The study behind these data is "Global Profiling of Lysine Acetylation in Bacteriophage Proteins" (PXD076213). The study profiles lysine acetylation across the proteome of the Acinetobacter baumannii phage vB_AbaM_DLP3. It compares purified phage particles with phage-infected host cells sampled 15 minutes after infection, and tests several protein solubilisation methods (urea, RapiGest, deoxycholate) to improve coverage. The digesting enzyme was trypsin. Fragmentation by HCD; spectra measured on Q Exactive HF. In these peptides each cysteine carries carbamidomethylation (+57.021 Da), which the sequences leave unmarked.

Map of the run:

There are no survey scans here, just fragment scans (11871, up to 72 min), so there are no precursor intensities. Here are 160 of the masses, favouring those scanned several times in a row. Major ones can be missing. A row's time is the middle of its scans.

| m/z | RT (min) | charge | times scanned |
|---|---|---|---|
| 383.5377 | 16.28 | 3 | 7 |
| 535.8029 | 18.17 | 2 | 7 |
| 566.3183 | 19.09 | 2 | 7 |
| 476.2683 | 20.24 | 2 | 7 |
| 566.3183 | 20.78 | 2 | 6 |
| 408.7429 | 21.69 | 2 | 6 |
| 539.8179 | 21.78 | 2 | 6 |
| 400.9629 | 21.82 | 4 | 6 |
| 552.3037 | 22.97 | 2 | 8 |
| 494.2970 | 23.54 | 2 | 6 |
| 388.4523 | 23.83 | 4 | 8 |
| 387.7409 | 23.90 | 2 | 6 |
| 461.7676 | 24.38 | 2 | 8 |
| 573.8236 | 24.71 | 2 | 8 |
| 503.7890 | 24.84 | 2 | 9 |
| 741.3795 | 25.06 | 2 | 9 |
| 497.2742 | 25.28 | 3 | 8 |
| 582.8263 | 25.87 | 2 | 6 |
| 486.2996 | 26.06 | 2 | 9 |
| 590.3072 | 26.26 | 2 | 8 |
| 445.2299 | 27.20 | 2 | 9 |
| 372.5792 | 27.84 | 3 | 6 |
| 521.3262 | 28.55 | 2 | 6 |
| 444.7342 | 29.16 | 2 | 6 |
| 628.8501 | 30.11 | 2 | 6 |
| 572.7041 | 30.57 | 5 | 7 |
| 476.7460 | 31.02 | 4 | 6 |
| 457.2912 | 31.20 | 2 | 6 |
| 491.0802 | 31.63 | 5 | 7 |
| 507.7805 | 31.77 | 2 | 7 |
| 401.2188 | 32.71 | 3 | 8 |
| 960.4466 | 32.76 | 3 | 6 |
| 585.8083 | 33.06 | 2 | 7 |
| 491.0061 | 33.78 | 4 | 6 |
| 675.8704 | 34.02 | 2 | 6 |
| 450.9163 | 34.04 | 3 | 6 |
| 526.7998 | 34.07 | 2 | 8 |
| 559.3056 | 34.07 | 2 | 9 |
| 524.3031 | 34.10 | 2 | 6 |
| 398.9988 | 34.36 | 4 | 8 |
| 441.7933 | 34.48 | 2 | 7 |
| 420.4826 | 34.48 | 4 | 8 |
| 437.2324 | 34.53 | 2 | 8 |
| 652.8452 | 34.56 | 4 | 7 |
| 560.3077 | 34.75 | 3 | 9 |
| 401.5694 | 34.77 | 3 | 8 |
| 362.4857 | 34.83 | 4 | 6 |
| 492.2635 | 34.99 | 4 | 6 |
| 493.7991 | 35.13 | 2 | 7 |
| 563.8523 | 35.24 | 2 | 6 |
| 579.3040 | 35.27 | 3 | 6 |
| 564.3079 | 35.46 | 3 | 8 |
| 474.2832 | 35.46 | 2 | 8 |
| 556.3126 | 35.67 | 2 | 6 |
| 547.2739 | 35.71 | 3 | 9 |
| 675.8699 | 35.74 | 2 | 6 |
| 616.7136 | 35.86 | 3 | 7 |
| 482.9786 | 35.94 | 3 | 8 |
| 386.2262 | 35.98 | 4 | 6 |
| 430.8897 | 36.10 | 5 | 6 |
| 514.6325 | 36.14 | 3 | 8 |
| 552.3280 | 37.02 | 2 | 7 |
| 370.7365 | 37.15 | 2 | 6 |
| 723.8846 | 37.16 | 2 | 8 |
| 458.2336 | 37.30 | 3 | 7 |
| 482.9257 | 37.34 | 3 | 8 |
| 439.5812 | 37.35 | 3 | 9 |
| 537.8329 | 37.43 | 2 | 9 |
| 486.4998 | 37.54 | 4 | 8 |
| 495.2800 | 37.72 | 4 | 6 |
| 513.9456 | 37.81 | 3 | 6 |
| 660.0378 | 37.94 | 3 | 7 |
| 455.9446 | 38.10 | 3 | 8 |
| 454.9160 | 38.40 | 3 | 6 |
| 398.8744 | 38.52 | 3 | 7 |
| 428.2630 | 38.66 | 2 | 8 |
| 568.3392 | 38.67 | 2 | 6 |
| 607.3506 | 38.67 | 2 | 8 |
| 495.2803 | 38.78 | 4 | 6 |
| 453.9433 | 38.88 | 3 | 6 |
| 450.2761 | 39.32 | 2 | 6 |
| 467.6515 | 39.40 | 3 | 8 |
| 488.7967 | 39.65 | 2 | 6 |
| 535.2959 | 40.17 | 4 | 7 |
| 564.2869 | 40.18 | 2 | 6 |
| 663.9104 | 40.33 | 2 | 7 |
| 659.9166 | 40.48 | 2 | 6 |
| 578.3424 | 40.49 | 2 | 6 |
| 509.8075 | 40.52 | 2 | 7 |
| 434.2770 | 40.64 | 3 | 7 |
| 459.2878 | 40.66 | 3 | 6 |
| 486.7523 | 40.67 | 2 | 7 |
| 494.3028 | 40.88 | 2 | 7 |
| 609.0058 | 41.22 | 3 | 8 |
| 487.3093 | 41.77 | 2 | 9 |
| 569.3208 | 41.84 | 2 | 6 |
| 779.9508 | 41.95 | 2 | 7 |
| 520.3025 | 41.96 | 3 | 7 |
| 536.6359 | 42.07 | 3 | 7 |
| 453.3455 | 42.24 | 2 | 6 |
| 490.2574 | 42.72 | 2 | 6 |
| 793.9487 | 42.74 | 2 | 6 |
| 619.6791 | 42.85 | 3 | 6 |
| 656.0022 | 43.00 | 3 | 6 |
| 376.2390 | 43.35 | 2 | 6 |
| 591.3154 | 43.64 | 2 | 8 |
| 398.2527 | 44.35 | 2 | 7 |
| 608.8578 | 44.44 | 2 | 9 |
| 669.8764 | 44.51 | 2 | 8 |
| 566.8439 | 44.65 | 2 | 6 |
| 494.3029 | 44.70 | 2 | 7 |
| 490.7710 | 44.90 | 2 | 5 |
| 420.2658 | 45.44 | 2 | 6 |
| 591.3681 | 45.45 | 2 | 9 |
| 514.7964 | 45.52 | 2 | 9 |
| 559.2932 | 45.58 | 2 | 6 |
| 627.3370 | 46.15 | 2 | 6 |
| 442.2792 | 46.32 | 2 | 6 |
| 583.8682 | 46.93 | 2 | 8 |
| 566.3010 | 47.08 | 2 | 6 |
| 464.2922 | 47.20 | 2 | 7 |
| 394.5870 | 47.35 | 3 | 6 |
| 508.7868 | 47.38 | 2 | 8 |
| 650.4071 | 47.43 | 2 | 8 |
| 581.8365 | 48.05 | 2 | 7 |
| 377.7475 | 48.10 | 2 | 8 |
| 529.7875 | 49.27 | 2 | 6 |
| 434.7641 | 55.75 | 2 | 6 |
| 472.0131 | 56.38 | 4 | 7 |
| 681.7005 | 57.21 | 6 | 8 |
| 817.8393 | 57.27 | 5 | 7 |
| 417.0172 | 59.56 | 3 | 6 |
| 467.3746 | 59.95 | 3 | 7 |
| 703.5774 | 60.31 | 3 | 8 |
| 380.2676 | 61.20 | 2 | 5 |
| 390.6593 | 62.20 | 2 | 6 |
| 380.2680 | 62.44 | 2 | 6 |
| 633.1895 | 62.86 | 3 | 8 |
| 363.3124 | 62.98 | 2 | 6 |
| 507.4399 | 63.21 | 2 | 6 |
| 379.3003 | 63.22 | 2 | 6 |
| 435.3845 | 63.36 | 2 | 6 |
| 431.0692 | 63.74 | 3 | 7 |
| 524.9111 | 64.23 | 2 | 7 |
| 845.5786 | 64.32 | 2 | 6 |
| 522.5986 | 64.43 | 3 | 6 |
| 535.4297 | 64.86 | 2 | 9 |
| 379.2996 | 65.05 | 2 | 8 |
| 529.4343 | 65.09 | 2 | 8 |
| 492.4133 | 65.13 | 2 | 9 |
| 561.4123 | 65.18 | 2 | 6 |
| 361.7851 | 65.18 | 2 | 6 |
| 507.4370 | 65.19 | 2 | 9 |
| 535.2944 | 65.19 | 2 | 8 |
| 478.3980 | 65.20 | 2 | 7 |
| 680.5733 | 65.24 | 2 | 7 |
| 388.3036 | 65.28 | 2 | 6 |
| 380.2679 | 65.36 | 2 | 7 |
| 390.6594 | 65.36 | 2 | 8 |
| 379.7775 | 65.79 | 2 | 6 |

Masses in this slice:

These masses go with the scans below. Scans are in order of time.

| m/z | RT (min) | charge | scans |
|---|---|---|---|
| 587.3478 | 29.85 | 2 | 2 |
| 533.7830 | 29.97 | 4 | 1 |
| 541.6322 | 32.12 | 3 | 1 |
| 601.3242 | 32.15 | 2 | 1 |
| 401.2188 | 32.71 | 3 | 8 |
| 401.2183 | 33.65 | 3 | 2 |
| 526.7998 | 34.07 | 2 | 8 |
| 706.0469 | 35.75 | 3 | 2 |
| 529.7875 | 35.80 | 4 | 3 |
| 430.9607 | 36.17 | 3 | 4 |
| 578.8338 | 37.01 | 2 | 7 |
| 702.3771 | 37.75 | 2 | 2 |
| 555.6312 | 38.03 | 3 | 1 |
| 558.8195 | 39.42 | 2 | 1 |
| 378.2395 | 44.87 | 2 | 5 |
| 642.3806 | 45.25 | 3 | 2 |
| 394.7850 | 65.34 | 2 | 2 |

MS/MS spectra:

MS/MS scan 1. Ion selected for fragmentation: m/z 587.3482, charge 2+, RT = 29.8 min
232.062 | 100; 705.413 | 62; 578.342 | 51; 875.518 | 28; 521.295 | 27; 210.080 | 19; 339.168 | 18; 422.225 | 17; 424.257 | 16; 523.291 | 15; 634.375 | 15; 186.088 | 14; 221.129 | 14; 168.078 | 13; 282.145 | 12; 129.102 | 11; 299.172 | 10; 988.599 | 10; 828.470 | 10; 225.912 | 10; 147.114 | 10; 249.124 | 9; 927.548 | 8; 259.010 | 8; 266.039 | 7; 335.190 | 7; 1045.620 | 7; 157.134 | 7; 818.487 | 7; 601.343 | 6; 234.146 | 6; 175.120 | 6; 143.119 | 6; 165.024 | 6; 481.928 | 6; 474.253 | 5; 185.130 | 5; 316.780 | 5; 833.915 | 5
Peak assignments: 705.413 [y7] | 578.342 [parent-H2O^2] | 875.518 [y9] | 521.295 [y5] | 339.168 [b4-NH3] | 422.225 [y4] | 523.291 [b6-NH3] | 634.375 [y6] | 186.088 [b2] | 168.078 [b2-H2O] | 282.145 [b3-NH3] | 129.102 [y1-H2O] | 299.172 [b3] | 988.599 [y10] | 147.114 [y1] | 335.190 [y3] | 1045.620 [y11] | 157.134 [int IA-CO] | 818.487 [y8] | 234.146 [y2] | 185.130 [int IA]
Candidate: QGLGIAIVSTSK - 0.99

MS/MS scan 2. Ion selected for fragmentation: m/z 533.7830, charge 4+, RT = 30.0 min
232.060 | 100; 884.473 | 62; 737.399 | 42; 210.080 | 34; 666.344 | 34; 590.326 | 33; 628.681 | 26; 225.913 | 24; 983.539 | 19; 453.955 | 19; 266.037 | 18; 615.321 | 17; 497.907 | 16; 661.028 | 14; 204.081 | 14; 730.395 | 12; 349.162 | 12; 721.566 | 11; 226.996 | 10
Peak assignments: 884.473 [y7] | 737.399 [y6] | 666.344 [y12^2] | 590.326 [y5] | 983.539 [y8] | 615.321 [b17^3] | 204.081 [a2] | 730.395 [y13^2] | 349.162 [int PGGH]
Candidate: ACQTLVKPGGHVFFSTINR - 0.90

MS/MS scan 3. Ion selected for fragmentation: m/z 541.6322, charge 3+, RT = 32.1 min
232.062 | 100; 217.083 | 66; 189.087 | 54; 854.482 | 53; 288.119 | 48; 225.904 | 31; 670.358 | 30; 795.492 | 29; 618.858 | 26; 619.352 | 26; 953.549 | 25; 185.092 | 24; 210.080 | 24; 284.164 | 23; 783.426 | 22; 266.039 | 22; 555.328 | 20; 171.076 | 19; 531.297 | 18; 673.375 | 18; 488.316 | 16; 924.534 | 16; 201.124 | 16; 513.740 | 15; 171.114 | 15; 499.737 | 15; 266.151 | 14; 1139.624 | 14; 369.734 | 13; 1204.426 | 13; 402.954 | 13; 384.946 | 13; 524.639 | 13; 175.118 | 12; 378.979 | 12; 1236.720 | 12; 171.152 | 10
Peak assignments: 217.083 [b2] | 189.087 [a2] | 854.482 [y8] | 288.119 [b3] | 670.358 [y6] | 618.858 [y12^2] | 953.549 [b10] | 284.164 [int VPS] | 783.426 [y7] | 555.328 [y5] | 266.151 [int VPS-H2O] | 1139.624 [y11] | 1236.720 [y12]
Candidate: SEAVPSVVAIDIGTHK - 0.99

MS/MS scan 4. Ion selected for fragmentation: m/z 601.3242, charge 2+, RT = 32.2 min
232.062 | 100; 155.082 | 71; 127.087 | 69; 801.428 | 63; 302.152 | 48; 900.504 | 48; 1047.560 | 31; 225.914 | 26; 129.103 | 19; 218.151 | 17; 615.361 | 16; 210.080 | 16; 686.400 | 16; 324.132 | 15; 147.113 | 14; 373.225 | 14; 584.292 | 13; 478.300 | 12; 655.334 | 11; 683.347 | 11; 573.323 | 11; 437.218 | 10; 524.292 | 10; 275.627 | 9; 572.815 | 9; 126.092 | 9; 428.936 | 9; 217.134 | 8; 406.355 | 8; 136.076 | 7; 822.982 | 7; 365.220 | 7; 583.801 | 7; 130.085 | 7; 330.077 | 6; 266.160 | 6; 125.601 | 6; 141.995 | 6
Peak assignments: 155.082 [b2] | 127.087 [a2] | 801.428 [y7] | 302.152 [b3] | 900.504 [y8] | 1047.560 [y9] | 129.103 [y1-H2O] | 218.151 [y2] | 615.361 [y5] | 686.400 [y6] | 324.132 [int DAH] | 147.113 [y1] | 478.300 [y4] | 437.218 [int DAHL] | 524.292 [y9^2] | 572.815 [y10^2] | 365.220 [y3] | 130.085 [y1-NH3]
Candidate: GPFVDAHLFAK - 0.99

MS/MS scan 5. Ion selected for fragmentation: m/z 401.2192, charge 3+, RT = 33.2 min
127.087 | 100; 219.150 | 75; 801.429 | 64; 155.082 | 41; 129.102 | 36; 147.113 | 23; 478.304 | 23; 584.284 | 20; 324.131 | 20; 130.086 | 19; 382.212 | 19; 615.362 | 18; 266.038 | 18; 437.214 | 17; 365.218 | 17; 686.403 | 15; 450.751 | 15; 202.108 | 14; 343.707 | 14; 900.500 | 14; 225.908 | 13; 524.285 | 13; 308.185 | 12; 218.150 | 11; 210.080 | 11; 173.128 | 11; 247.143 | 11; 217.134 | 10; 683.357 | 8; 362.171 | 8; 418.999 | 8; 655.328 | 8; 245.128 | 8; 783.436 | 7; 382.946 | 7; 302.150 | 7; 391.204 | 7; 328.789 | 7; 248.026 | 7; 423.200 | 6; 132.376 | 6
The same neutral mass as scan 4, in a different charge state. The peaks in common include that scan's y2, y3, y4, y5, y6, y7, y8 and y9^2.
Peak assignments: 127.087 [a2] | 219.150 [int FV-CO] | 801.429 [y7] | 155.082 [b2] | 129.102 [y1-H2O] | 147.113 [y1] | 478.304 [y4] | 324.131 [int DAH] | 130.086 [y1-NH3] | 382.212 [y10^3] | 615.362 [y5] | 437.214 [int DAHL] | 365.218 [y3] | 686.403 [y6] | 450.751 [y8^2] | 343.707 [y6^2] | 900.500 [y8] | 524.285 [y9^2] | 308.185 [y5^2] | 218.150 [y2] | 247.143 [int FV] | 217.134 [int PF-CO] | 362.171 [int FVD] | 245.128 [int PF] | 302.150 [b3] | 423.200 [int VDAH]
Candidate: GPFVDAHLFAK - 0.99

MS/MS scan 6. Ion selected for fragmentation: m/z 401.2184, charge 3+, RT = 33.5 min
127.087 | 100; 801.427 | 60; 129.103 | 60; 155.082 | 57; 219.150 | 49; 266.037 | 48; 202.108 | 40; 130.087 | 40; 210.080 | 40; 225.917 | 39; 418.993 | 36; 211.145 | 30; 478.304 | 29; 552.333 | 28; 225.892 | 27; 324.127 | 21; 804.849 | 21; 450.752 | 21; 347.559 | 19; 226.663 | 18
The same neutral mass as scan 4, at another charge. Recurring here: scan 4's b2, y4 and y7.
Peak assignments: 127.087 [a2] | 801.427 [y7] | 129.103 [y1-H2O] | 155.082 [b2] | 130.087 [y1-NH3] | 478.304 [y4] | 450.752 [y8^2]
Candidate: GPFVDAHLFAK - 0.90

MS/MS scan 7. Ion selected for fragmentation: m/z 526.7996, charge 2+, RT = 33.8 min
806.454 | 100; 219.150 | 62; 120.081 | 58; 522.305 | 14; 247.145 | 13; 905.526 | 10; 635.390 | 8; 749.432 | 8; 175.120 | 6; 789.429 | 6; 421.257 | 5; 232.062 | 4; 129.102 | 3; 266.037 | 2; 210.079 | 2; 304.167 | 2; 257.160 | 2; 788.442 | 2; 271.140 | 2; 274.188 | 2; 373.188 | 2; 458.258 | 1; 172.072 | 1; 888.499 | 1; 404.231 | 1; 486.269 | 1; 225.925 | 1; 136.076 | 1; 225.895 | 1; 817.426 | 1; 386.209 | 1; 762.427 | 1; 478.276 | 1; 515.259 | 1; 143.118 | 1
Peak assignments: 806.454 [y7] | 219.150 [a2] | 120.081 [F immonium] | 522.305 [y4] | 247.145 [b2] | 905.526 [y8] | 635.390 [y5] | 749.432 [y6] | 175.120 [y1] | 789.429 [y7-NH3] | 421.257 [y3] | 304.167 [b3] | 257.160 [y2-NH3] | 788.442 [y7-H2O] | 271.140 [int VGN] | 274.188 [y2] | 172.072 [int GN] | 888.499 [y8-NH3] | 404.231 [y3-NH3]
Candidate: FVGNLTFVR - 0.99

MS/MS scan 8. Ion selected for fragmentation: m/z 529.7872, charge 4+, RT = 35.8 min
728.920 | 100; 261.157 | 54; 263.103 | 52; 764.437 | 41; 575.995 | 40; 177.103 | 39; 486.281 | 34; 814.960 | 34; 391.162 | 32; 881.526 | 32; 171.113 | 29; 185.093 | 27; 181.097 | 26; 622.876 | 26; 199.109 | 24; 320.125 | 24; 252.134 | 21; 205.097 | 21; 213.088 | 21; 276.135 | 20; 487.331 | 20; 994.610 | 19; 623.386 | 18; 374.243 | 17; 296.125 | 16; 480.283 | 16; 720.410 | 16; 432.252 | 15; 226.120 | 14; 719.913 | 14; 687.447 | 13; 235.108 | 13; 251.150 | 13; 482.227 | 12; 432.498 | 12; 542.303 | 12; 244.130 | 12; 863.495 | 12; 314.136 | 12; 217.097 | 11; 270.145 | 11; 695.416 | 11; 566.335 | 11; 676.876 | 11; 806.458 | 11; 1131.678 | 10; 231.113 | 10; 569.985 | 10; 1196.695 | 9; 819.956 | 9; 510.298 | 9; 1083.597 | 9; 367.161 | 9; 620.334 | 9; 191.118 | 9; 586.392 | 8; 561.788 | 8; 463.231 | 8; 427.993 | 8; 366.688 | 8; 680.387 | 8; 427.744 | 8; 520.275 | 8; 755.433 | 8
Peak assignments: 728.920 [y13^2] | 261.157 [y2] | 263.103 [int FD] | 764.437 [y14^2] | 575.995 [y16^3] | 177.103 [int GF-CO] | 486.281 [y13^3] | 814.960 [y15^2] | 391.162 [b4] | 881.526 [y8] | 171.113 [int LG] | 185.093 [int DP-CO] | 181.097 [int PT-H2O] | 622.876 [y11^2] | 199.109 [int PT] | 320.125 [int GFD] | 252.134 [int PTA-H2O] | 205.097 [int GF] | 213.088 [int DP] | 276.135 [b3] | 487.331 [y4] | 994.610 [y9] | 374.243 [y3] | 296.125 [int DPT-H2O] | 720.410 [y13-NH3^2] | 432.252 [y8-H2O^2] | 719.913 [y13-H2O^2] | 687.447 [y6] | 235.108 [int FD-CO] | 251.150 [int LH] | 482.227 [int PTAPD] | 244.130 [y2-NH3] | 863.495 [y16^2] | 314.136 [int DPT] | 270.145 [int PTA] | 566.335 [y10^2] | 806.458 [y15-NH3^2] | 1131.678 [y10] | 586.392 [y5] | 463.231 [int PDLH] | 680.387 [y12^2] | 755.433 [y14-H2O^2]
Candidate: AGFDPTAPDLHLGHTVLINK - 0.99

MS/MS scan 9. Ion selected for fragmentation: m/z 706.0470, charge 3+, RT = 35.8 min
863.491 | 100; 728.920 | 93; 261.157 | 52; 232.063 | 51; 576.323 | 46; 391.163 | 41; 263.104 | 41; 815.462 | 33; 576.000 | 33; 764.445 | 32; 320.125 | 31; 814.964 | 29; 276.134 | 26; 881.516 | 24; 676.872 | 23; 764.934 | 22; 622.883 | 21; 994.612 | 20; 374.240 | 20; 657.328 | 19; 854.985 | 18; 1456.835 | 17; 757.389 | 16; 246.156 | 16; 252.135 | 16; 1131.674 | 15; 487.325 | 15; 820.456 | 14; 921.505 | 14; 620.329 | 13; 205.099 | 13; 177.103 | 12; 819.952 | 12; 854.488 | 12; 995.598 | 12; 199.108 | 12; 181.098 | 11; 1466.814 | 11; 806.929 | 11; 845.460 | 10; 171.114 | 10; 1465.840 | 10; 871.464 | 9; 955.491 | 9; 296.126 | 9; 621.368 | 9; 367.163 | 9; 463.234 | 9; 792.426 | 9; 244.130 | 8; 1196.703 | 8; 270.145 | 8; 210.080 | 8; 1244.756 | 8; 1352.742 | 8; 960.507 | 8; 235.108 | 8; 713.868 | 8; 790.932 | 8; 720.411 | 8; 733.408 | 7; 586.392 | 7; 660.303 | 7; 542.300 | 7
The same neutral mass as scan 8, at another charge and at about the same time. The peaks in common include scan 8's y8, y9, y10, y11^2, y13^2, y14^2, y15^2 and y16^2.
Peak assignments: 863.491 [y16^2] | 728.920 [y13^2] | 261.157 [y2] | 391.163 [b4] | 263.104 [int FD] | 815.462 [y15^2 iso1] | 764.445 [y14^2] | 320.125 [int GFD] | 814.964 [y15^2] | 276.134 [b3] | 881.516 [y8] | 622.883 [y11^2] | 994.612 [y9] | 374.240 [y3] | 854.985 [y16-NH3^2] | 1456.835 [y13] | 252.135 [int PTA-H2O] | 1131.674 [y10] | 487.325 [y4] | 205.099 [int GF] | 177.103 [int GF-CO] | 854.488 [y16-H2O^2] | 199.108 [int PT] | 181.098 [int PT-H2O] | 171.114 [int LG] | 463.234 [int PDLH] | 244.130 [y2-NH3] | 270.145 [int PTA] | 1244.756 [y11] | 235.108 [int FD-CO] | 720.411 [y13-NH3^2] | 586.392 [y5] | 660.303 [b7]
Candidate: AGFDPTAPDLHLGHTVLINK - 0.99

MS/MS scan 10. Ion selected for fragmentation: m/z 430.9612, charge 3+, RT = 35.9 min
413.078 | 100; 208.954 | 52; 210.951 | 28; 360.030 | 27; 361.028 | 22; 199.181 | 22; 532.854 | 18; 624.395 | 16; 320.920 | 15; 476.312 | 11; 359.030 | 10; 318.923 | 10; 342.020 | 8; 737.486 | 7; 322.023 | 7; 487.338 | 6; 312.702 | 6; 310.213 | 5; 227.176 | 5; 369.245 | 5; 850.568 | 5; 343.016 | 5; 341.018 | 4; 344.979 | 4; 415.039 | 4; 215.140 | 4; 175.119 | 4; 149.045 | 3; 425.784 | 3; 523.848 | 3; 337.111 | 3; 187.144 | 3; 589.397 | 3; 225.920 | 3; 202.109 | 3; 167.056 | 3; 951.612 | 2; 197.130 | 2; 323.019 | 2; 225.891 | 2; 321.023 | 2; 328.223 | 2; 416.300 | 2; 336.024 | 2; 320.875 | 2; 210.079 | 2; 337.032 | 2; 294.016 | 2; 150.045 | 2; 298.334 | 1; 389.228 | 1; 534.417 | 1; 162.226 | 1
Peak assignments: 199.181 [a2] | 532.854 [y9^2] | 624.395 [y5] | 476.312 [y8^2] | 737.486 [y6] | 487.338 [y4] | 312.702 [y5^2] | 310.213 [int ILT-H2O] | 227.176 [b2] | 369.245 [y6^2] | 850.568 [y7] | 175.119 [y1] | 425.784 [y7^2] | 523.848 [y9-H2O^2] | 589.397 [y10^2] | 951.612 [y8] | 328.223 [int ILT] | 416.300 [y3]
Candidate: IILTLIHALKR - 0.99

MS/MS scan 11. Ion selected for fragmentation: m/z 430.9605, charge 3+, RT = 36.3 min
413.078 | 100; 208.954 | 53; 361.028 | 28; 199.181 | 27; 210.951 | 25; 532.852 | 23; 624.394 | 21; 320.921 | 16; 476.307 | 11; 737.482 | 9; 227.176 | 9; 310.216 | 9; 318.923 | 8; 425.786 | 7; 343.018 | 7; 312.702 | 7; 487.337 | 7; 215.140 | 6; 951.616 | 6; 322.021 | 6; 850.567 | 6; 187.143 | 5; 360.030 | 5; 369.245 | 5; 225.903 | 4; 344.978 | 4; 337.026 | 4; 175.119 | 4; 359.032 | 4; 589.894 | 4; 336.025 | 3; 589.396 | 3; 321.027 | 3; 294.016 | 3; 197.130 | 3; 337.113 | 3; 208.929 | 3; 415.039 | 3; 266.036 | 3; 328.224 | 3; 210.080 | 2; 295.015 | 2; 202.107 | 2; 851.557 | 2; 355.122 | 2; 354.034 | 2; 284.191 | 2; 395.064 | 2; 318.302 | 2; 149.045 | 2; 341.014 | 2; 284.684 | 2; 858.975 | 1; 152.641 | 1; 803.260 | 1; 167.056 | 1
Same precursor as scan 10 and at about the same time. The peaks in common include scan 10's y6, y6^2, y7, y7^2, y8, y8^2, y9^2 and y10^2.
Peak assignments: 199.181 [a2] | 532.852 [y9^2] | 624.394 [y5] | 476.307 [y8^2] | 737.482 [y6] | 227.176 [b2] | 310.216 [int ILT-H2O] | 425.786 [y7^2] | 312.702 [y5^2] | 487.337 [y4] | 951.616 [y8] | 850.567 [y7] | 369.245 [y6^2] | 175.119 [y1] | 589.894 [y10^2 iso1] | 589.396 [y10^2] | 328.224 [int ILT]
Candidate: IILTLIHALKR - 0.99

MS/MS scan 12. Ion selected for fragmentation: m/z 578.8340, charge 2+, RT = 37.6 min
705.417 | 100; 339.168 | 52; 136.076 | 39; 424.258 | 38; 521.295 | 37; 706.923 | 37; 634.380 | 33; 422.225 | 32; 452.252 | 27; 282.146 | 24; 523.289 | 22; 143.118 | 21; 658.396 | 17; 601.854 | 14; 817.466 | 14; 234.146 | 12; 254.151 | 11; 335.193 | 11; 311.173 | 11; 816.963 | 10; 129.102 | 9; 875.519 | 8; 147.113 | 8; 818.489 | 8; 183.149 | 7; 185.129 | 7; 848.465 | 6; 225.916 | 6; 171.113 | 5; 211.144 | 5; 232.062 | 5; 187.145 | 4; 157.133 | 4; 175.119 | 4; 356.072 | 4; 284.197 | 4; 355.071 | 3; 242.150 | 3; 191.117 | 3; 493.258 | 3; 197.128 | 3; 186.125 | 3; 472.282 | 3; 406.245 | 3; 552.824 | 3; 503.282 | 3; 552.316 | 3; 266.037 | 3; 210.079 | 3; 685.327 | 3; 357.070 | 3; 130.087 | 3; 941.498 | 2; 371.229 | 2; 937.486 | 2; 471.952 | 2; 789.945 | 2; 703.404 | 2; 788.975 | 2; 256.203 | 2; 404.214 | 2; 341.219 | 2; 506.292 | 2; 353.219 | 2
Compared with scan 1, the neutral mass is about 17.03 Da lighter. Shared peaks include scan 1's y1, y2, y3, y4, y5, y6, y7 and y9. Shifted by that mass: scan 1's b3 to 282.146.
Peak assignments: 705.417 [y7] | 339.168 [b4] | 424.258 [a5] | 521.295 [y5] | 634.380 [y6] | 422.225 [y4] | 452.252 [b5] | 282.146 [b3] | 523.289 [b6] | 143.118 [int GL-CO] | 234.146 [y2] | 254.151 [a3] | 335.193 [y3] | 311.173 [a4] | 129.102 [y1-H2O] | 875.519 [y9] | 147.113 [y1] | 185.129 [int IA] | 171.113 [int GL] | 157.133 [int IA-CO] | 284.197 [int LGI] | 242.150 [int GIA] | 503.282 [y5-H2O] | 130.087 [y1-NH3] | 371.229 [int AIVS] | 404.214 [y4-H2O] | 341.219 [int GLGI]
Candidate: [-17.0265]-QGLGIAIVSTSK - 0.99

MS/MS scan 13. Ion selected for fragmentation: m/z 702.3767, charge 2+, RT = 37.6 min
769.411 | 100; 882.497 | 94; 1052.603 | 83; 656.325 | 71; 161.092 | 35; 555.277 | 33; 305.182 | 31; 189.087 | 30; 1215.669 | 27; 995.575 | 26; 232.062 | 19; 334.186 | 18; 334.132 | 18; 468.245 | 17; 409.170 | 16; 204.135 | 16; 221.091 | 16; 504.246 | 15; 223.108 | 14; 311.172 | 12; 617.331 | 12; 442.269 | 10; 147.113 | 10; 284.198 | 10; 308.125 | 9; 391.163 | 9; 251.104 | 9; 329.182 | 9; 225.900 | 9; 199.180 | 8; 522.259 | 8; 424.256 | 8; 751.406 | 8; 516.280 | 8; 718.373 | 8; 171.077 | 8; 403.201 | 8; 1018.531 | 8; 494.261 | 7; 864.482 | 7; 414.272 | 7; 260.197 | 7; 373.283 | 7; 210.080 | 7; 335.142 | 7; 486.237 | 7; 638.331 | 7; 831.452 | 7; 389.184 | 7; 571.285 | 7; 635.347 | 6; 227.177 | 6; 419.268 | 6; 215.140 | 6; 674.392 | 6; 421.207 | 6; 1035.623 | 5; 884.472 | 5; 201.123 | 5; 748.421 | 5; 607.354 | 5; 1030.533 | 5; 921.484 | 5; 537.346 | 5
Peak assignments: 769.411 [y7] | 882.497 [y8] | 1052.603 [y10] | 656.325 [y6] | 161.092 [a2] | 555.277 [y5] | 305.182 [y3] | 189.087 [b2] | 1215.669 [y11] | 995.575 [y9] | 468.245 [y4] | 409.170 [b4] | 204.135 [y2] | 221.091 [int YG] | 504.246 [b5-H2O] | 223.108 [int SY-CO] | 617.331 [b6-H2O] | 147.113 [y1] | 284.198 [int GLL] | 308.125 [int SYG] | 391.163 [b4-H2O] | 251.104 [int SY] | 199.180 [int LL-CO] | 522.259 [b5] | 751.406 [y7-H2O] | 171.077 [b2-H2O] | 494.261 [a5] | 864.482 [y8-H2O] | 831.452 [b8-H2O] | 635.347 [b6] | 227.177 [int LL] | 215.140 [int LT] | 421.207 [int SYGL] | 748.421 [b7]
Candidate: TSYGLLLTSYTGK - 0.99

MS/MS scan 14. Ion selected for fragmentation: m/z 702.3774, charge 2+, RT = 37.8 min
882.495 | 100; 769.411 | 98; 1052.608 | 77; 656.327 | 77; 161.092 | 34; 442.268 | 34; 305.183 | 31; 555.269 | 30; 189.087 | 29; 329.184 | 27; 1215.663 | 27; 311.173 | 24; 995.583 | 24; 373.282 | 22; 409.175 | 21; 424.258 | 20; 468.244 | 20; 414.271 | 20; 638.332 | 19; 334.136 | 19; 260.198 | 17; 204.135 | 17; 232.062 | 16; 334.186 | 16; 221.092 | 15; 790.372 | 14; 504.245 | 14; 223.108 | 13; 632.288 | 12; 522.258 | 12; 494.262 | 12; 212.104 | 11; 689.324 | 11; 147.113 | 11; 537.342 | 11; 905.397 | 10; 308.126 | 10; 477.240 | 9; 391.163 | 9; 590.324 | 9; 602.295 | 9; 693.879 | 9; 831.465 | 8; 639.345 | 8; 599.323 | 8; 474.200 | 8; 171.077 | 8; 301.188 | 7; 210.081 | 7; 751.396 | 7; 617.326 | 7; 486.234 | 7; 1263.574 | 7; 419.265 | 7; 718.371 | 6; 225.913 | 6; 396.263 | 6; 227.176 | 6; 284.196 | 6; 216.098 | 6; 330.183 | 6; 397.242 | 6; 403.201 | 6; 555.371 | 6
The same precursor as scan 13 and at about the same time. Shared peaks include that scan's y3, y4, y6, y7, y8, y9, y10 and y11.
Peak assignments: 882.495 [y8] | 769.411 [y7] | 1052.608 [y10] | 656.327 [y6] | 161.092 [a2] | 305.183 [y3] | 189.087 [b2] | 1215.663 [y11] | 995.583 [y9] | 409.175 [b4] | 468.244 [y4] | 334.136 [b3-H2O] | 204.135 [y2] | 221.092 [int YG] | 504.245 [b5-H2O] | 522.258 [b5] | 494.262 [a5] | 147.113 [y1] | 308.126 [int SYG] | 391.163 [b4-H2O] | 831.465 [b8-H2O] | 171.077 [b2-H2O] | 751.396 [y7-H2O] | 617.326 [b6-H2O] | 227.176 [int LL] | 284.196 [int GLL]
Candidate: TSYGLLLTSYTGK - 0.99

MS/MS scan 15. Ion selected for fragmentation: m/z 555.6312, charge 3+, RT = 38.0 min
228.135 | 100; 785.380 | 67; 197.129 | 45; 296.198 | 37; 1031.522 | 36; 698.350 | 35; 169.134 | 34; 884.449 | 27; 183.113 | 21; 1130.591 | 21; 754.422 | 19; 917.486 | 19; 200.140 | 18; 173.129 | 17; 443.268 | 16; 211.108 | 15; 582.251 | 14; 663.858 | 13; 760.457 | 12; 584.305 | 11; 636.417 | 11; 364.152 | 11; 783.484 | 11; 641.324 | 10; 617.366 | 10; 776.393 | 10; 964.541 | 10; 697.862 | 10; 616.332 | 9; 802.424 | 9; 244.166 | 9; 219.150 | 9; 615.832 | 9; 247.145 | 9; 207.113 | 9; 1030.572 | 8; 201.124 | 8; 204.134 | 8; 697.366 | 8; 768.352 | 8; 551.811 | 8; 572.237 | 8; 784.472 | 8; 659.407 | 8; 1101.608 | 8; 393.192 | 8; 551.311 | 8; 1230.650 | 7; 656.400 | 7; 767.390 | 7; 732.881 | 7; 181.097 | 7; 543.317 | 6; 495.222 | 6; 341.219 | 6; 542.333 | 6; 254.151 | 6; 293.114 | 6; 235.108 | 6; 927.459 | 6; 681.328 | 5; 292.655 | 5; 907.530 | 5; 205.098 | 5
Peak assignments: 183.113 [b2-H2O] | 754.422 [y8] | 917.486 [y9] | 200.140 [y2-H2O] | 173.129 [a2] | 617.366 [y7] | 776.393 [y15^2] | 697.862 [y13^2 iso1] | 616.332 [y12^2 iso1] | 244.166 [a3] | 615.832 [y12^2] | 1030.572 [y10] | 201.124 [b2] | 697.366 [y13^2] | 551.811 [y11^2 iso1] | 1101.608 [y11] | 551.311 [y11^2] | 1230.650 [y12] | 767.390 [y15-H2O^2] | 732.881 [y14^2] | 254.151 [b3-H2O]
Candidate: LSAYEALYHATLGGAK - 0.90

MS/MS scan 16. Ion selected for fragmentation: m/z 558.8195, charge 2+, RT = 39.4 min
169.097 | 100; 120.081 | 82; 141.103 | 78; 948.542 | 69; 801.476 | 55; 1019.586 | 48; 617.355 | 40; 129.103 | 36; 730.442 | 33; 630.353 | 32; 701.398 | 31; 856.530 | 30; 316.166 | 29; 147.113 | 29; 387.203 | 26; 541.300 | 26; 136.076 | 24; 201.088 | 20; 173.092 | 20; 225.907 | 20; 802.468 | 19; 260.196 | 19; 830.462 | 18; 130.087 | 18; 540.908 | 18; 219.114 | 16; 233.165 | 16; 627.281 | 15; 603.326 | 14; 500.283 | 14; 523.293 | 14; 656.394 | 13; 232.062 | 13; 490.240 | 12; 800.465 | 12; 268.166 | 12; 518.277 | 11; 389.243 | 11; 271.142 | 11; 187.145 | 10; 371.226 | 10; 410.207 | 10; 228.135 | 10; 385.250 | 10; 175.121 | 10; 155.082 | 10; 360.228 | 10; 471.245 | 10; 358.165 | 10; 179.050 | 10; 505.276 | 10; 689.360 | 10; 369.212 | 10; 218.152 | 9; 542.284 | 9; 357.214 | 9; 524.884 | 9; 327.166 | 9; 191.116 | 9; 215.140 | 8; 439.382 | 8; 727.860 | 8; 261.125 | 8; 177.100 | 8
Peak assignments: 169.097 [b2] | 120.081 [F immonium] | 141.103 [a2] | 948.542 [y8] | 801.476 [y7] | 1019.586 [y9] | 617.355 [y5] | 129.103 [y1-H2O] | 730.442 [y6] | 316.166 [b3] | 147.113 [y1] | 387.203 [b4] | 260.196 [y2] | 130.087 [y1-NH3] | 219.114 [int AF] | 500.283 [b5] | 518.277 [y4] | 389.243 [y3] | 371.226 [y3-H2O] | 471.245 [int IVEE] | 357.214 [y6-NH3^2] | 191.116 [int AF-CO]
Candidate: PAFAIVEELK - 0.99

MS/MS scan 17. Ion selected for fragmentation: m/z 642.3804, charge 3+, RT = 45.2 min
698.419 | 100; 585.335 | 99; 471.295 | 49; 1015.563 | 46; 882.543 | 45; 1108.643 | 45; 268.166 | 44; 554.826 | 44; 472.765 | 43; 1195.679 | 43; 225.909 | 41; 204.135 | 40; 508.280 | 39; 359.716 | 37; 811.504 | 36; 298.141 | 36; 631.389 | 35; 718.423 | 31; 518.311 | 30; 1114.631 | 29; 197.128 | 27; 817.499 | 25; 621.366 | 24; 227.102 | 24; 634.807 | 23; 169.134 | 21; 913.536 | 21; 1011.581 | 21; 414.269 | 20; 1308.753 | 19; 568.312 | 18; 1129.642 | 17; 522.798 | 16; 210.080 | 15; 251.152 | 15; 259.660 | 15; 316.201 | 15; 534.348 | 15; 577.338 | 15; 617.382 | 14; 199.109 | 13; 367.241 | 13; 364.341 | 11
Peak assignments: 698.419 [y7] | 585.335 [y6] | 471.295 [y5] | 882.543 [y9] | 1108.643 [y11] | 268.166 [b3] | 554.826 [y11^2] | 1195.679 [y12] | 204.135 [y2] | 811.504 [y8] | 298.141 [int PEA] | 518.311 [int PAVIH] | 1114.631 [b11] | 197.128 [b2] | 817.499 [b8] | 227.102 [int PE] | 169.134 [a2] | 913.536 [y18^2] | 1011.581 [y10] | 414.269 [y4] | 1308.753 [y13] | 568.312 [y6-NH3] | 251.152 [int IH] | 617.382 [b6] | 199.109 [int PE-CO] | 367.241 [b4]
Candidate: VPAVIHLSPEALLNGPIGK - 0.99

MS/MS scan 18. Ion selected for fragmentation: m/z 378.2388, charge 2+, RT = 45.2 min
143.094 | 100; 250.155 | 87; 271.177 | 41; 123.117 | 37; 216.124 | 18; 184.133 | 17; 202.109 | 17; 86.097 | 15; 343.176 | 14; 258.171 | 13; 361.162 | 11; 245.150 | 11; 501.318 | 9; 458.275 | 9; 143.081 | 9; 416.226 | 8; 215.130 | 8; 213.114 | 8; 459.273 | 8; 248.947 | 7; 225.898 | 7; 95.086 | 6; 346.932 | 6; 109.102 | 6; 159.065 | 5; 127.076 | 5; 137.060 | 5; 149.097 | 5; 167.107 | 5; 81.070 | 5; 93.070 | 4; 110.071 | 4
Peak assignments: nothing assigned
Candidate: none found

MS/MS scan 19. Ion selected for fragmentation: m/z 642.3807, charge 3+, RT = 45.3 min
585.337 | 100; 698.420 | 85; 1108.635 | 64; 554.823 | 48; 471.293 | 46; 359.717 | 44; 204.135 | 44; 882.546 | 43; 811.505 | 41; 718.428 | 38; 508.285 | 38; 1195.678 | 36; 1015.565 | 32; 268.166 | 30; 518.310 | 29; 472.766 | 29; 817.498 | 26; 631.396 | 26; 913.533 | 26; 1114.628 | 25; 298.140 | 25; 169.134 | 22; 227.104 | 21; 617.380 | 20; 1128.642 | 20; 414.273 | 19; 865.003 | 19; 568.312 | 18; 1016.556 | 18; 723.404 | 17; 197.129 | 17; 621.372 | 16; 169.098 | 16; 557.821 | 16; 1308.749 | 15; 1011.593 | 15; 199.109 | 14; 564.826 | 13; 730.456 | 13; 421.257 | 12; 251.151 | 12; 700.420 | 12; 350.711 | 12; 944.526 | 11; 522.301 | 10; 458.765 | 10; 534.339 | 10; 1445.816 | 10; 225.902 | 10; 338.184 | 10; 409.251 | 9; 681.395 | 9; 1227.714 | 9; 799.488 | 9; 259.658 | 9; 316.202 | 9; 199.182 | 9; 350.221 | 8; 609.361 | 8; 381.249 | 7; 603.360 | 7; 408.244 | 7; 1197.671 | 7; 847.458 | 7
Same precursor as scan 17 and at about the same time. Shared peaks include that scan's y8, y9, y10, y11, y11^2, y12, y13 and y18^2.
Peak assignments: 585.337 [y6] | 698.420 [y7] | 1108.635 [y11] | 554.823 [y11^2] | 471.293 [y5] | 204.135 [y2] | 882.546 [y9] | 811.505 [y8] | 1195.678 [y12] | 268.166 [b3] | 518.310 [int PAVIH] | 817.498 [b8] | 631.396 [int PAVIHL] | 913.533 [y18^2] | 1114.628 [b11] | 298.140 [int PEA] | 169.134 [a2] | 227.104 [int PE] | 617.380 [b6] | 414.273 [y4] | 865.003 [y17^2] | 568.312 [y6-NH3] | 723.404 [y14^2] | 197.129 [b2] | 169.098 [int PA] | 557.821 [b11^2] | 1308.749 [y13] | 1011.593 [y10] | 199.109 [int PE-CO] | 730.456 [b7] | 421.257 [int AVIH] | 251.151 [int IH] | 522.301 [b10^2] | 1445.816 [y14] | 338.184 [int HLS] | 409.251 [b8^2] | 681.395 [y7-NH3] | 1227.714 [b12] | 799.488 [b8-H2O] | 350.221 [int VIH] | 609.361 [y18^3] | 381.249 [int PAVI]
Candidate: VPAVIHLSPEALLNGPIGK - 0.99

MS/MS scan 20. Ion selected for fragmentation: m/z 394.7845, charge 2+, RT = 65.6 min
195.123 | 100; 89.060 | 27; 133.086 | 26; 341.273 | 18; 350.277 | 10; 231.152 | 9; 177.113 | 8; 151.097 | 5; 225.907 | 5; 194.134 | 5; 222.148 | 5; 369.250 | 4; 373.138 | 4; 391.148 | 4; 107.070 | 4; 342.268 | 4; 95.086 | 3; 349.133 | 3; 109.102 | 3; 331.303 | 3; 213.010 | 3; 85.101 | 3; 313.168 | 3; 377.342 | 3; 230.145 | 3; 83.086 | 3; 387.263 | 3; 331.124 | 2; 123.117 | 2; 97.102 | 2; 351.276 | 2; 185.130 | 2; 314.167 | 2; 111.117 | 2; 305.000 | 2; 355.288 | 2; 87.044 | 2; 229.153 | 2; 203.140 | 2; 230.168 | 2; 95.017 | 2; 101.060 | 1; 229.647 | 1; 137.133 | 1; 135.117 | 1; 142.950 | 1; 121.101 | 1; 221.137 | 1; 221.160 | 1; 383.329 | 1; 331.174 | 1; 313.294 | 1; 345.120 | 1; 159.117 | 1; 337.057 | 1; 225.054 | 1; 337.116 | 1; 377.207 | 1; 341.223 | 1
Peak assignments: nothing assigned
Candidate: unknown

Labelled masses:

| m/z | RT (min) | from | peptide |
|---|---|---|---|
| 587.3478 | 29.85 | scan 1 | QGLGIAIVSTSK |
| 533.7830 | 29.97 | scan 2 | ACQTLVKPGGHVFFSTINR |
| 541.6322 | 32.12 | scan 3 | SEAVPSVVAIDIGTHK |
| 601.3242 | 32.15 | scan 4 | GPFVDAHLFAK |
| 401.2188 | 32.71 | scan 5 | GPFVDAHLFAK |
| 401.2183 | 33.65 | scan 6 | GPFVDAHLFAK |
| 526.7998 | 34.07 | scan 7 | FVGNLTFVR |
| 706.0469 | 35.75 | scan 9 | AGFDPTAPDLHLGHTVLINK |
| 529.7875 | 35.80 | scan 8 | AGFDPTAPDLHLGHTVLINK |
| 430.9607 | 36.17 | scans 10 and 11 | IILTLIHALKR |
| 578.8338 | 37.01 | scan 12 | [-17.0265]-QGLGIAIVSTSK |
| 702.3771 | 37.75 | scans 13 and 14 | TSYGLLLTSYTGK |
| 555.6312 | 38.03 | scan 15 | LSAYEALYHATLGGAK |
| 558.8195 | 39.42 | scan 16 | PAFAIVEELK |
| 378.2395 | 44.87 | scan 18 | unlabelled |
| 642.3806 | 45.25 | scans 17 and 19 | VPAVIHLSPEALLNGPIGK |
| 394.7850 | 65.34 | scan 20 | unlabelled |